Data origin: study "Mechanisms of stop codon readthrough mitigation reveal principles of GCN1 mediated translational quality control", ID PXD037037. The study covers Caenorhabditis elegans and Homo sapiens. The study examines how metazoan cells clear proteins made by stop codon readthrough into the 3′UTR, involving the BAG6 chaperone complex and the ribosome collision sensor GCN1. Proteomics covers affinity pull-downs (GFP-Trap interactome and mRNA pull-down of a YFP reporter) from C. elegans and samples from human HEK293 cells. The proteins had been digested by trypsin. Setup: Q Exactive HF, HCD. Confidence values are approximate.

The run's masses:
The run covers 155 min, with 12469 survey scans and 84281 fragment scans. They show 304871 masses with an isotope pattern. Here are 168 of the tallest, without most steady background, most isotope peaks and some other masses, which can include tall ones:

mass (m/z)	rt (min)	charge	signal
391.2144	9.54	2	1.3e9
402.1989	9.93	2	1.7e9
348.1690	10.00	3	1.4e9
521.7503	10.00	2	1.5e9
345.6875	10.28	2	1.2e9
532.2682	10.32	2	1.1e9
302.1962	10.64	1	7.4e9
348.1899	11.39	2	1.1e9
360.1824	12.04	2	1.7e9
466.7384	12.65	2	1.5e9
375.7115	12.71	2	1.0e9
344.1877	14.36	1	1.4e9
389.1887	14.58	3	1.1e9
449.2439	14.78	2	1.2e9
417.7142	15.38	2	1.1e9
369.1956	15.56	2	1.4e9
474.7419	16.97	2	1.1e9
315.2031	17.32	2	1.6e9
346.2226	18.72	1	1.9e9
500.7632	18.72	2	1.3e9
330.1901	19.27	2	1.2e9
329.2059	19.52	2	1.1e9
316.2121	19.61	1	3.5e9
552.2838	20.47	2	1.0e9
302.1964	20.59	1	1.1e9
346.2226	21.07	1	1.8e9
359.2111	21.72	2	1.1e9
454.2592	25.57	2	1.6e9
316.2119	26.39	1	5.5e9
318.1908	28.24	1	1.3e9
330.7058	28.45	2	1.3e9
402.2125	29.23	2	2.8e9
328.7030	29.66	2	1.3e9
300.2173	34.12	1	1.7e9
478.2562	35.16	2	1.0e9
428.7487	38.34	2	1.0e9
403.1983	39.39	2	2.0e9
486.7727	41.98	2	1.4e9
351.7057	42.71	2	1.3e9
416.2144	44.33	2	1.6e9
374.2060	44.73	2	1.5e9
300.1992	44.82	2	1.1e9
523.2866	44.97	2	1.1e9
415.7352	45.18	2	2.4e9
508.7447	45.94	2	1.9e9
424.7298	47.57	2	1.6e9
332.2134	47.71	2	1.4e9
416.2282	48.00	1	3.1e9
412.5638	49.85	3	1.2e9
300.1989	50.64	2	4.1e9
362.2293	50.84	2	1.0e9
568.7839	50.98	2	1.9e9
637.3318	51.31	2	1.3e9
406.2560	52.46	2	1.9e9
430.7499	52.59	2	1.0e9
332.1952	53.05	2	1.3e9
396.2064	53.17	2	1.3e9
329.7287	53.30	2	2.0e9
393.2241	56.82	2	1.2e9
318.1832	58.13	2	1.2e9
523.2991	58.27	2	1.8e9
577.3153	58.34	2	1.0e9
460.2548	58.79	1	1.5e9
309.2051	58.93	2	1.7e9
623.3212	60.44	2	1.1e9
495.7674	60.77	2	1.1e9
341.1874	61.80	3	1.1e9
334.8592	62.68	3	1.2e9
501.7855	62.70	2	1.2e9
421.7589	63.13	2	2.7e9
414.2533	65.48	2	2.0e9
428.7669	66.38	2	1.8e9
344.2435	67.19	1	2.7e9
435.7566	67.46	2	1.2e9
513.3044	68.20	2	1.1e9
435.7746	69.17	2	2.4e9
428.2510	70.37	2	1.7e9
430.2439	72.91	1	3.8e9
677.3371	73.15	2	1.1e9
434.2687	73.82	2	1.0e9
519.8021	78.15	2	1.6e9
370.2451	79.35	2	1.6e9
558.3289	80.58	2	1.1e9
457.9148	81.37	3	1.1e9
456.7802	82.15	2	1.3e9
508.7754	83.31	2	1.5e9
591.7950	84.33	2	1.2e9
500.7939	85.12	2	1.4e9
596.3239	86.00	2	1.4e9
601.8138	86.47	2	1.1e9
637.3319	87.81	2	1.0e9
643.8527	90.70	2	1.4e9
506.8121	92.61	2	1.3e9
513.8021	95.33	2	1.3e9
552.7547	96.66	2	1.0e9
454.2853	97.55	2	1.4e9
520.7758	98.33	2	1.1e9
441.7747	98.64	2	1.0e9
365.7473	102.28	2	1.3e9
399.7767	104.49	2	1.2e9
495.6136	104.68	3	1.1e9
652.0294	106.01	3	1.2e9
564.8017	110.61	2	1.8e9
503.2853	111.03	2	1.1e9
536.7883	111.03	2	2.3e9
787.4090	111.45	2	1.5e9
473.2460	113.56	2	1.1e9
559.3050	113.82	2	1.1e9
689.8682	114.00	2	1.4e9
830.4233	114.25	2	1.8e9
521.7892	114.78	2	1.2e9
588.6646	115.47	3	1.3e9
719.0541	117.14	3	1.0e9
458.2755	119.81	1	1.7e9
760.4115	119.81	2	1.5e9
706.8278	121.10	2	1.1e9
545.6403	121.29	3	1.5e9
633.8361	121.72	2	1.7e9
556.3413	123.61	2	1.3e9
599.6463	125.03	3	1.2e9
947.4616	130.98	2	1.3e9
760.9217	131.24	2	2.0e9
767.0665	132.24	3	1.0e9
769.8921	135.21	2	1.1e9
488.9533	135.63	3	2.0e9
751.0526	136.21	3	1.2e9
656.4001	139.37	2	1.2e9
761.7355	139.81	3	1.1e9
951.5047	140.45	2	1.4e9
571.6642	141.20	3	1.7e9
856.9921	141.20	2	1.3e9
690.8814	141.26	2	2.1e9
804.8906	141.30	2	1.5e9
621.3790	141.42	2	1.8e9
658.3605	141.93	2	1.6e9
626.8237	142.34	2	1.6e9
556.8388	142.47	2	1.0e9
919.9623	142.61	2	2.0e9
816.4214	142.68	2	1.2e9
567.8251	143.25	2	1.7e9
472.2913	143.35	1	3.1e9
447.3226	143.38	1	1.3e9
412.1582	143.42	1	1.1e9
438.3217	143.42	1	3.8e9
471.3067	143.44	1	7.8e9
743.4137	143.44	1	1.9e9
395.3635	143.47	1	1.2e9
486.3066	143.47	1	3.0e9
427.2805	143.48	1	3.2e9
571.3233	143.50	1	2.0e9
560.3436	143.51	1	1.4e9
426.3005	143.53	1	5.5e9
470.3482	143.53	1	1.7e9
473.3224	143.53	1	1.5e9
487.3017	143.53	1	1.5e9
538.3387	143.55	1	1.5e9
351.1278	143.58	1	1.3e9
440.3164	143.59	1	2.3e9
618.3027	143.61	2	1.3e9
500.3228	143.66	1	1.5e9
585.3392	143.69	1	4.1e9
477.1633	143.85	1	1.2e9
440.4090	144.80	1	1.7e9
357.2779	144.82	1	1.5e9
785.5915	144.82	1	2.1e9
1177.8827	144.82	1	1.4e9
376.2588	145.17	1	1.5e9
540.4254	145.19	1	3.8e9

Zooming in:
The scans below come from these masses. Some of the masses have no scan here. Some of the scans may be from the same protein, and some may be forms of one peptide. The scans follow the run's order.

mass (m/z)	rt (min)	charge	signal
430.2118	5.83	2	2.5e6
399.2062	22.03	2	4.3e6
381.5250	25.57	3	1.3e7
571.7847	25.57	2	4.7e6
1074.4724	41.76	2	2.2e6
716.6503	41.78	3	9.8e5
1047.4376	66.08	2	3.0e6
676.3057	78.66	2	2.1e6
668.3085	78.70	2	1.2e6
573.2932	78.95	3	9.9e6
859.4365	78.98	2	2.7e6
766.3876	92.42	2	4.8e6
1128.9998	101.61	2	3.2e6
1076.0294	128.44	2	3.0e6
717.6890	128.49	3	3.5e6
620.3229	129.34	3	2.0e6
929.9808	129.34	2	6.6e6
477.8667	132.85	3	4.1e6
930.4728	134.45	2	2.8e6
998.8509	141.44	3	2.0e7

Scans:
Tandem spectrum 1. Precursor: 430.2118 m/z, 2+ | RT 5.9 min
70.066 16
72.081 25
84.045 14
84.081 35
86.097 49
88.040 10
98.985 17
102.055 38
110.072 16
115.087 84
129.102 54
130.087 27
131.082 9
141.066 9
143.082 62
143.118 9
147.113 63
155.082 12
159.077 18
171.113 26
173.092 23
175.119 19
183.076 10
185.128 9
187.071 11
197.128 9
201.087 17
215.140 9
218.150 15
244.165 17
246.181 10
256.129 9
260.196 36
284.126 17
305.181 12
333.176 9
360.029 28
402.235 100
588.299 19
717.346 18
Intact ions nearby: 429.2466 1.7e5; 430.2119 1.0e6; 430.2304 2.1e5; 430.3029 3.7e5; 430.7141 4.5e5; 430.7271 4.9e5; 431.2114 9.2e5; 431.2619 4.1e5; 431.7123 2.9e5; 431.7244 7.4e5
Fragment assignments:
* 147.113 = y1
* 218.150 = y2
* 305.181 = y3
* 402.235 = y4
* 588.299 = y6
* 717.346 = y7
* 143.082 = b2
* 129.102 = y1-H2O
* 130.087 = y1-NH3
* 115.087 = a2
* 131.082 = internal SA-CO
* 141.066 = internal SA-H2O
* 159.077 = internal SA
* 173.092 = internal AE-CO
* 183.076 = internal AE-H2O
* 187.071 = internal AD
* 201.087 = internal AE
* 256.129 = internal PSA
* 284.126 = internal ADP
* 70.066 = imm P
* 84.045 = imm E-H2O
* 84.081 = imm K-NH3
* 88.040 = imm D
* 102.055 = imm E
Matches:
1) AAEADPSAK (confident, 99%)
From: Nucleosome assembly protein 1-like 1 (nap-1, Q19007)

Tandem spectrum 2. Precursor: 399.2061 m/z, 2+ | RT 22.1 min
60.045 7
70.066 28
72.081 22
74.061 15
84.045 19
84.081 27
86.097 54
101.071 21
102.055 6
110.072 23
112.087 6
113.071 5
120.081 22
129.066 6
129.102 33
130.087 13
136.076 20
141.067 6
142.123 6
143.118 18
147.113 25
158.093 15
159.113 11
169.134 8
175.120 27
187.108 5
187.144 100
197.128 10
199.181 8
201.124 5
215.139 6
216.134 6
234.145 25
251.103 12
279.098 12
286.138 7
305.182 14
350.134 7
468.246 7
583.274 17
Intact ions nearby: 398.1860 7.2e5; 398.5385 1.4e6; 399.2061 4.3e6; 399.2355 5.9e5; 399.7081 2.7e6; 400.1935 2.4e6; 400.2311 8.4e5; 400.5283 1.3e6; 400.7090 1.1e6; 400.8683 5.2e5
Fragment assignments:
* 147.113 = y1
* 234.145 = y2
* 305.182 = y3
* 468.246 = y4
* 583.274 = y5
* 215.139 = b2
* 129.102 = y1-H2O
* 130.087 = y1-NH3
* 216.134 = y2-H2O
* 197.128 = b2-H2O
* 74.061 = a1
* 187.144 = a2
* 251.103 = internal DY-CO
* 279.098 = internal DY
* 350.134 = internal DYA
* 60.045 = imm S
* 84.081 = imm K-NH3
* 86.097 = imm L/I
* 136.076 = imm Y
Matches:
1) TIDYASK (fairly confident, 90%)
From: NIF system FeS cluster assembly NifU N-terminal domain-containing protein (iscu-1, O45948)

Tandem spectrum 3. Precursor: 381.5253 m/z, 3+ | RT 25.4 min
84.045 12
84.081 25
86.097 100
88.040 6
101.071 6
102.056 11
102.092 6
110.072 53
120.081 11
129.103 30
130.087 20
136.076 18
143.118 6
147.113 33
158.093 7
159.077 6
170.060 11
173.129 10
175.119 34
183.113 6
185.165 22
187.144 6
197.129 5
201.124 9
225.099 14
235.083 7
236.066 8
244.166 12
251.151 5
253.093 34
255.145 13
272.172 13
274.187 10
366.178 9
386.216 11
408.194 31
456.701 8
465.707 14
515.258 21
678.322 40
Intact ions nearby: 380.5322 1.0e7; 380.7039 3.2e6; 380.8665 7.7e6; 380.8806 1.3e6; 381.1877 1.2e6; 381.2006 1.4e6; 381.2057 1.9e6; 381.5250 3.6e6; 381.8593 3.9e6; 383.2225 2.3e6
Fragment assignments:
* 175.119 = y1
* 272.172 = y2
* 386.216 = y3
* 515.258 = y4
* 678.322 = y5
* 408.194 = y6²⁺
* 465.707 = y7²⁺
* 158.093 = y1-NH3
* 255.145 = y2-NH3
* 456.701 = y7-H2O²⁺
* 185.165 = a2
* 225.099 = internal DH-CO
* 253.093 = internal DH
* 366.178 = internal IDH
* 84.045 = imm E-H2O
* 86.097 = imm L/I
* 88.040 = imm D
* 102.056 = imm E
* 110.072 = imm H
* 136.076 = imm Y
Matches:
1) VIDHYENPR (confident, 99%)
From: NIF system FeS cluster assembly NifU N-terminal domain-containing protein (iscu-1, O45948)

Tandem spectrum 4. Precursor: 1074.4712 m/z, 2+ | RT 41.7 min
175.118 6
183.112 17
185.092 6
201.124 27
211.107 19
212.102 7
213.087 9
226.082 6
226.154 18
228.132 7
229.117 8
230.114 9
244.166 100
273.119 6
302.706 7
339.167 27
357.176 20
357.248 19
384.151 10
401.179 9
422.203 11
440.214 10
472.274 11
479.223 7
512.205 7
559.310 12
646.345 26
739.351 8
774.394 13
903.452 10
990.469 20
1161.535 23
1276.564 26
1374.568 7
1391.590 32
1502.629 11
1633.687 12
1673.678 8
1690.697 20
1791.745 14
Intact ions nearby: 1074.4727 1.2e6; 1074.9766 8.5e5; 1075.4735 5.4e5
Fragment assignments:
* 244.166 = y2
* 357.248 = y3
* 472.274 = y4
* 559.310 = y5
* 646.345 = y6
* 774.394 = y7
* 903.452 = y8
* 990.469 = y9
* 1161.535 = y11
* 1276.564 = y12
* 1391.590 = y13
* 1633.687 = y15
* 1690.697 = y16
* 1791.745 = y17
* 229.117 = b2
* 357.176 = b3
* 226.154 = y2-H2O
* 1374.568 = y13-NH3
* 1502.629 = y14-NH3
* 1673.678 = y16-NH3
* 211.107 = b2-H2O
* 339.167 = b3-H2O
* 440.214 = b4-H2O
* 201.124 = a2
* 212.102 = internal QT-H2O
* 228.132 = internal VQ
* 230.114 = internal QT
* 273.119 = internal TGN
* 401.179 = internal QTGN
Matches:
1) EVQTGNQDDGNSEQSSDLPK (confident, 99%)
From: FK506-binding protein 5-like (CELE_F56D5.6, Q20881)

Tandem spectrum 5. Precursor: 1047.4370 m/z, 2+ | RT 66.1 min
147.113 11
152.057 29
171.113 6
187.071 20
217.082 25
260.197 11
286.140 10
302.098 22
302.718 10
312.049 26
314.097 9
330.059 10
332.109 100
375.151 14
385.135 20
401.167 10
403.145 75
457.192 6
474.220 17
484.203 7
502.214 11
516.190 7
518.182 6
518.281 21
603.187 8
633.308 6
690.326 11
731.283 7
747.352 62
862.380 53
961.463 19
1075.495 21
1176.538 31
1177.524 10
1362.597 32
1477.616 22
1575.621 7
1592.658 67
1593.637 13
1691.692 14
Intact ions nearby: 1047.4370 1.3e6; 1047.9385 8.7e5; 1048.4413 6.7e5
Fragment assignments:
* 147.113 = y1
* 260.197 = y2
* 518.281 = y4
* 633.308 = y5
* 690.326 = y6
* 747.352 = y7
* 862.380 = y8
* 1075.495 = y10
* 1176.538 = y11
* 1362.597 = y13
* 1477.616 = y14
* 1592.658 = y15
* 217.082 = b2
* 332.109 = b3
* 403.145 = b4
* 502.214 = b5
* 1575.621 = y15-NH3
* 314.097 = b3-H2O
* 385.135 = b4-H2O
* 484.203 = b5-H2O
* 375.151 = a4
* 474.220 = a5
* 171.113 = internal AV
* 187.071 = internal DA
* 286.140 = internal DAV
* 302.098 = internal DDA
* 401.167 = internal DDAV
Matches:
1) TDDAVDDGETNVDGGDEELK (confident, 99%)
From: FK506-binding protein 5-like (CELE_F56D5.6, Q20881)

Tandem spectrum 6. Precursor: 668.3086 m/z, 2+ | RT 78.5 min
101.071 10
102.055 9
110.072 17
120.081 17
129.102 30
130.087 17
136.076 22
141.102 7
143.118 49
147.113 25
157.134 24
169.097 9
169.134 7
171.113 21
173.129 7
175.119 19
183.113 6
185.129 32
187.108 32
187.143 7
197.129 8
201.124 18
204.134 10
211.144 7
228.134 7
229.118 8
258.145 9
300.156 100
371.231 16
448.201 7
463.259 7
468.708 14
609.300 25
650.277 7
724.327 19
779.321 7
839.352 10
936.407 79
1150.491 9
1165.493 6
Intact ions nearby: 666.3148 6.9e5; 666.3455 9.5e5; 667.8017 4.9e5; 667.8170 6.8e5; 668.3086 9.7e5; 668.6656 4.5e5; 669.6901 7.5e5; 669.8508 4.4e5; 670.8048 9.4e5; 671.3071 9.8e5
Fragment assignments:
* 147.113 = y1
* 204.134 = y2
* 448.201 = y4
* 650.277 = y5
* 779.321 = y6
* 1165.493 = y10
* 171.113 = b2
* 228.134 = b3
* 129.102 = y1-H2O
* 130.087 = y1-NH3
* 187.108 = y2-NH3
* 143.118 = a2
* 102.055 = imm E
Matches:
1) AVGDTIEW(ox)EDGK (fairly confident, 90%)
From: Nucleosome assembly protein 1-like 1 (nap-1, Q19007)

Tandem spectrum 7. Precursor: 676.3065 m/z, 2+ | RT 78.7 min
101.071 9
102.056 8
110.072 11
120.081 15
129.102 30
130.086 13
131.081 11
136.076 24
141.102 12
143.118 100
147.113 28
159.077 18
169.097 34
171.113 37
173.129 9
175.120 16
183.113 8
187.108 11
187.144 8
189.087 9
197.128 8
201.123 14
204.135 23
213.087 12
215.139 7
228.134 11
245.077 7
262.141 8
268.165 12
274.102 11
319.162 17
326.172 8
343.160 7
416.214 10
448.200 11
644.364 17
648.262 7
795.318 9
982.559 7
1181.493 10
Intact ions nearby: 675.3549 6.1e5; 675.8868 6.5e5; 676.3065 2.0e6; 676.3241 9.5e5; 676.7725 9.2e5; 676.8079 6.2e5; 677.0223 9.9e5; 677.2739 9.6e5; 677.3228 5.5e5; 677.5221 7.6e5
Compared with scan 6, this peptide measures about 16.00 Da heavier. Shared peaks include scan 6's b2, b3, y1, y2 and y4. Shifted by that mass: that scan's y6 to 795.318, y10 to 1181.493.
Fragment assignments:
* 147.113 = y1
* 204.135 = y2
* 319.162 = y3
* 448.200 = y4
* 795.318 = y6
* 1181.493 = y10
* 171.113 = b2
* 228.134 = b3
* 343.160 = b4
* 129.102 = y1-H2O
* 130.086 = y1-NH3
* 187.108 = y2-NH3
* 648.262 = y5-H2O
* 143.118 = a2
* 187.144 = internal TI-CO
* 197.128 = internal TI-H2O
* 215.139 = internal TI
* 245.077 = internal ED
* 274.102 = internal GDT
* 102.056 = imm E
Matches:
1) AVGDTIEW(diox)EDGK (fairly confident, 90%)
From: Nucleosome assembly protein 1-like 1 (nap-1, Q19007)

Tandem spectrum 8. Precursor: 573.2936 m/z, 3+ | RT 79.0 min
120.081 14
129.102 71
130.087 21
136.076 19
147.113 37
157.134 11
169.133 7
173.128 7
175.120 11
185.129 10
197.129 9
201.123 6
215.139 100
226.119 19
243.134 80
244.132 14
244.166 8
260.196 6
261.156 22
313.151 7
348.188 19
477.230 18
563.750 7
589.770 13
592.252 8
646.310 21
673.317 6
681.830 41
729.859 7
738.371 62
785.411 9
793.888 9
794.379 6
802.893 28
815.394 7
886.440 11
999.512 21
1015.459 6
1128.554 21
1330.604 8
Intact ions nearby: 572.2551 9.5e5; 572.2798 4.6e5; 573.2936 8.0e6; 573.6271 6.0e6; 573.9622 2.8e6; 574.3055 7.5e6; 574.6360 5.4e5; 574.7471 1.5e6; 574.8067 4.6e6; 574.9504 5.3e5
Fragment assignments:
* 147.113 = y1
* 261.156 = y2
* 348.188 = y3
* 477.230 = y4
* 592.252 = y5
* 589.770 = y10²⁺
* 646.310 = y11²⁺
* 681.830 = y12²⁺
* 738.371 = y13²⁺
* 802.893 = y14²⁺
* 243.134 = b2
* 129.102 = y1-H2O
* 130.087 = y1-NH3
* 244.132 = y2-NH3
* 673.317 = y6-H2O
* 729.859 = y13-NH3²⁺
* 793.888 = y14-H2O²⁺
* 794.379 = y14-NH3²⁺
* 215.139 = a2
* 157.134 = internal LA-CO
* 173.128 = internal IS-CO
* 185.129 = internal LA
* 201.123 = internal IS
Matches:
1) IELAISRDEVDESNK (confident, 99%)
From: FK506-binding protein 5-like (CELE_F56D5.6, Q20881)

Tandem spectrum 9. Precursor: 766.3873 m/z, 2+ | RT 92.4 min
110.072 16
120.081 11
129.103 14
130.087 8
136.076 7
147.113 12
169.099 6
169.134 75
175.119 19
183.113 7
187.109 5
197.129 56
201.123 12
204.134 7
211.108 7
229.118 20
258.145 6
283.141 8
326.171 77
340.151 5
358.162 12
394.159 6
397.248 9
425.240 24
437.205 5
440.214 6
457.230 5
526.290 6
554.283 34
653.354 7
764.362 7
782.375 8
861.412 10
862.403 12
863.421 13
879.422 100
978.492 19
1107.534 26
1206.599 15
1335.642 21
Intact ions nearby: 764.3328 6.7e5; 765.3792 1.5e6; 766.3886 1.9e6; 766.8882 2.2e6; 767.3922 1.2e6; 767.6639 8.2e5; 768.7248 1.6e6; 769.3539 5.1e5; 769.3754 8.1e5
Fragment assignments:
* 175.119 = y1
* 782.375 = y6
* 879.422 = y7
* 440.214 = y7²⁺
* 978.492 = y8
* 1107.534 = y9
* 1206.599 = y10
* 1335.642 = y11
* 197.129 = b2
* 326.171 = b3
* 425.240 = b4
* 554.283 = b5
* 653.354 = b6
* 764.362 = y6-H2O
* 861.412 = y7-H2O
* 862.403 = y7-NH3
* 169.134 = a2
* 397.248 = a4
* 526.290 = a5
* 183.113 = internal PP(ox)-CO
* 201.123 = internal VE-CO
* 211.108 = internal PP(ox)
* 229.118 = internal VE
* 340.151 = internal EVE-H2O
* 358.162 = internal EVE
* 394.159 = internal TYE
* 457.230 = internal VEVE
* 136.076 = imm Y
Matches:
1) PVEVEVPP(ox)TTYER (leaning, 65%)
From: Cytochrome oxidase c subunit VIb (cox-6b, Q9BL34), if the peptide is right

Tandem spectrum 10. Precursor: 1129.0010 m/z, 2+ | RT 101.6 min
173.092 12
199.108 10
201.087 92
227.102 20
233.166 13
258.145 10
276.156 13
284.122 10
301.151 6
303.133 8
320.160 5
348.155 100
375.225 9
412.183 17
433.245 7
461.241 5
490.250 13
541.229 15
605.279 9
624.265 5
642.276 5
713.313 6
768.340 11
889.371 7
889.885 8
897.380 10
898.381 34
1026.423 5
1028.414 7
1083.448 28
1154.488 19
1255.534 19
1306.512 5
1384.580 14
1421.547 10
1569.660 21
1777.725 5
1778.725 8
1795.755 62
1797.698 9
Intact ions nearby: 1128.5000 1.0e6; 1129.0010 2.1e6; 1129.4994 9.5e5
Fragment assignments:
* 276.156 = y2
* 375.225 = y3
* 490.250 = y4
* 605.279 = y5
* 768.340 = y6
* 897.380 = y7
* 1026.423 = y8
* 1083.448 = y9
* 1154.488 = y10
* 1255.534 = y11
* 1384.580 = y12
* 1569.660 = y14
* 1795.755 = y16
* 898.381 = y16²⁺
* 201.087 = b2
* 348.155 = b3
* 461.241 = b4
* 258.145 = y2-H2O
* 1777.725 = y16-H2O
* 1778.725 = y16-NH3
* 889.371 = y16-H2O²⁺
* 173.092 = a2
* 320.160 = a3
* 433.245 = a4
* 199.108 = internal PE-CO
* 227.102 = internal PE
* 284.122 = internal PEG
* 412.183 = internal PEGQ
* 541.229 = internal PEGQE
* 642.276 = internal PEGQET
Matches:
1) AEFLPEGQETAGEEYDDVEK with an M+1 precursor (confident, 99%)
From: FK506-binding protein 5-like (CELE_F56D5.6, Q20881)

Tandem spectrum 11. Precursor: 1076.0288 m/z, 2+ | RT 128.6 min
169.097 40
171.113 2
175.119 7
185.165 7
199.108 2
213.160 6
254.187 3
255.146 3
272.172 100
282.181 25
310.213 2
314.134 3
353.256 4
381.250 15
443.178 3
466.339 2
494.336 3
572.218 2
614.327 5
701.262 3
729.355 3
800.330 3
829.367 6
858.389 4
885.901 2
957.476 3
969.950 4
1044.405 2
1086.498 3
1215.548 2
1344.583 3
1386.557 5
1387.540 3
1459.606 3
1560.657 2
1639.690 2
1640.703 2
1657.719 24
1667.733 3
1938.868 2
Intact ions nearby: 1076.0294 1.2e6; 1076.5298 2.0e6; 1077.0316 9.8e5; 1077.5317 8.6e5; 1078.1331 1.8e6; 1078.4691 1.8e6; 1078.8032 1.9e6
Fragment assignments:
* 175.119 = y1
* 272.172 = y2
* 614.327 = y5
* 729.355 = y6
* 858.389 = y7
* 957.476 = y8
* 1086.498 = y9
* 1215.548 = y10
* 1344.583 = y11
* 1459.606 = y12
* 1560.657 = y13
* 1657.719 = y14
* 829.367 = y14²⁺
* 885.901 = y15²⁺
* 1938.868 = y17
* 969.950 = y17²⁺
* 213.160 = b2
* 310.213 = b3
* 381.250 = b4
* 494.336 = b5
* 255.146 = y2-NH3
* 1639.690 = y14-H2O
* 1640.703 = y14-NH3
* 185.165 = a2
* 353.256 = a4
* 466.339 = a5
* 169.097 = internal PA
* 171.113 = internal PT-CO
* 199.108 = internal PT
* 282.181 = internal IPA
* 314.134 = internal PTD
* 443.178 = internal PTDE
* 572.218 = internal PTDEE
* 701.262 = internal PTDEEE
Matches:
1) VIPALPTDEEEVEDLNDPR (confident, 99%)
From: FK506-binding protein 5-like (CELE_F56D5.6, Q20881)

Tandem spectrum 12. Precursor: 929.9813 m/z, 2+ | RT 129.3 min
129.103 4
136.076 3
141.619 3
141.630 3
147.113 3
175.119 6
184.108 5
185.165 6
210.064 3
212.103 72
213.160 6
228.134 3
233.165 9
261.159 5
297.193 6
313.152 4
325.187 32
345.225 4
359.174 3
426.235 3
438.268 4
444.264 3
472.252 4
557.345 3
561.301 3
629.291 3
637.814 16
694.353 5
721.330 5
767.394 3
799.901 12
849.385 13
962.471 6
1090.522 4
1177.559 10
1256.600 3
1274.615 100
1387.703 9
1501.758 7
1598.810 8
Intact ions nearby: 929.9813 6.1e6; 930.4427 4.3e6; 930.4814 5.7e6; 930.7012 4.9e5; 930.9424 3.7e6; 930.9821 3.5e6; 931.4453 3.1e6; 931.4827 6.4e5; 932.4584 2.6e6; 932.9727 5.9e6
Fragment assignments:
* 175.119 = y1
* 345.225 = y3
* 561.301 = y5
* 721.330 = y6
* 849.385 = y7
* 962.471 = y8
* 1090.522 = y9
* 1177.559 = y10
* 1274.615 = y11
* 637.814 = y11²⁺
* 1387.703 = y12
* 694.353 = y12²⁺
* 1501.758 = y13
* 1598.810 = y14
* 799.901 = y14²⁺
* 261.159 = b2
* 472.252 = b4
* 1256.600 = y11-H2O
* 629.291 = y11-NH3²⁺
* 233.165 = a2
* 444.264 = a4
* 184.108 = internal PN-CO
* 212.103 = internal PN
* 228.134 = internal NL
* 313.152 = internal PSQ
* 325.187 = internal PNL
* 359.174 = internal FPN
* 426.235 = internal LPSQ
Matches:
1) LFPNLPSQIQC(cam)SEAVR (confident, 99%)
From: CC domain-containing protein (CELE_Y51H7C.13, A0A7R9SVJ0)

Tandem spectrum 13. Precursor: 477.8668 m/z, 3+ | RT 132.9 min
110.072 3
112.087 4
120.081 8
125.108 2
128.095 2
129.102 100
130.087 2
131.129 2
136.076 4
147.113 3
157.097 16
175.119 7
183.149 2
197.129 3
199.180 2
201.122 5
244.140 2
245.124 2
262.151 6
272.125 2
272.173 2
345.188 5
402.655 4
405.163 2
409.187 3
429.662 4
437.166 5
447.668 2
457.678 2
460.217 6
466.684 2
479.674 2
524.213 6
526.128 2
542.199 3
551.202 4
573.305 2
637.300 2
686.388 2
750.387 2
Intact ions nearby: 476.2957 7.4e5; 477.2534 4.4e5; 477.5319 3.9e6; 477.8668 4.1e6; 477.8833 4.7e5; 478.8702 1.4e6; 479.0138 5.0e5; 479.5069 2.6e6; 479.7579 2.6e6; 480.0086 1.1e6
Fragment assignments: no ion series assigned
Matches: no confident match

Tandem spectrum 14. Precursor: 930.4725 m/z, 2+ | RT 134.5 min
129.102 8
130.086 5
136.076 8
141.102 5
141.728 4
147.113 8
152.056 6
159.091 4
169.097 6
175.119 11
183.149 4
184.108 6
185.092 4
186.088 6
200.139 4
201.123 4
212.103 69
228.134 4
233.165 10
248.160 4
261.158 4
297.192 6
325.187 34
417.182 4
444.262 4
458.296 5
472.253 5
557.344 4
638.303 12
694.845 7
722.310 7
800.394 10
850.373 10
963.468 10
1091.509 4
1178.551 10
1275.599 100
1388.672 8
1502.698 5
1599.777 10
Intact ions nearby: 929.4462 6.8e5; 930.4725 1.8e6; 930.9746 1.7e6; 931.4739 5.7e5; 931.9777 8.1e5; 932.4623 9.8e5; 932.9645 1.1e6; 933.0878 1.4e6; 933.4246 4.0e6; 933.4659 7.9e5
Fragment assignments:
* 175.119 = y1
* 850.373 = y7
* 963.468 = y8
* 1091.509 = y9
* 1178.551 = y10
* 1275.599 = y11
* 638.303 = y11²⁺
* 1388.672 = y12
* 694.845 = y12²⁺
* 1599.777 = y14
* 800.394 = y14²⁺
* 261.158 = b2
* 472.253 = b4
* 233.165 = a2
* 444.262 = a4
* 184.108 = internal PN-CO
* 185.092 = internal PS
* 200.139 = internal NL-CO
* 212.103 = internal PN
* 228.134 = internal NL
* 325.187 = internal PNL
Matches:
1) LFPNLPSQIQ(deam)C(cam)SEAVR (doubtful, 35%)
From: CC domain-containing protein (CELE_Y51H7C.13, A0A7R9SVJ0), if the peptide is right

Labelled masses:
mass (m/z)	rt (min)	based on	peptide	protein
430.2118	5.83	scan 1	AAEADPSAK	nap-1
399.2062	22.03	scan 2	TIDYASK	iscu-1
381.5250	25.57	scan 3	VIDHYENPR	iscu-1
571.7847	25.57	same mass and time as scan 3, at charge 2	VIDHYENPR	iscu-1
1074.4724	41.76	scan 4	EVQTGNQDDGNSEQSSDLPK	FK506-binding protein 5-like (Q20881)
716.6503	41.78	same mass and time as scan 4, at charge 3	EVQTGNQDDGNSEQSSDLPK	FK506-binding protein 5-like (Q20881)
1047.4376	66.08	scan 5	TDDAVDDGETNVDGGDEELK	FK506-binding protein 5-like (Q20881)
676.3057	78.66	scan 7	AVGDTIEW(diox)EDGK	nap-1
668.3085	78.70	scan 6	AVGDTIEW(ox)EDGK	nap-1
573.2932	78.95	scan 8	IELAISRDEVDESNK	FK506-binding protein 5-like (Q20881)
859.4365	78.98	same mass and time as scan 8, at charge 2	IELAISRDEVDESNK	FK506-binding protein 5-like (Q20881)
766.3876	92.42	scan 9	PVEVEVPP(ox)TTYER (uncertain)	cox-6b, if the peptide is right
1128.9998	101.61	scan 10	AEFLPEGQETAGEEYDDVEK with an M+1 precursor	FK506-binding protein 5-like (Q20881)
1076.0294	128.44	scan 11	VIPALPTDEEEVEDLNDPR	FK506-binding protein 5-like (Q20881)
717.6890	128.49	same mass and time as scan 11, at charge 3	VIPALPTDEEEVEDLNDPR	FK506-binding protein 5-like (Q20881)
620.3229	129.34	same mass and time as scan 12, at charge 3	LFPNLPSQIQC(cam)SEAVR	CC domain-containing protein (A0A7R9SVJ0)
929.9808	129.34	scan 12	LFPNLPSQIQC(cam)SEAVR	CC domain-containing protein (A0A7R9SVJ0)
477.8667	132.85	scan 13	unassigned	-
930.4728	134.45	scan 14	LFPNLPSQIQ(deam)C(cam)SEAVR (only a guess)	CC domain-containing protein (A0A7R9SVJ0), if the peptide is right
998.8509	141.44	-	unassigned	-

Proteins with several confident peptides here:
- Scans 1, 6 and 7: 2 peptides of Nucleosome assembly protein 1-like 1 (nap-1, Q19007). These scans cover residues 103-111 and 199-210 of its 316 residues.
- Scans 2 and 3: 2 peptides of NIF system FeS cluster assembly NifU N-terminal domain-containing protein (iscu-1, O45948). These scans cover residues 31-39 and 105-111 of its 153 residues.
- Scans 4, 5, 8, 10 and 11: 5 peptides of FK506-binding protein 5-like (CELE_F56D5.6, Q20881). These scans cover residues 52-70, 148-167, 196-215, 228-242 and 250-269 of its 449 residues.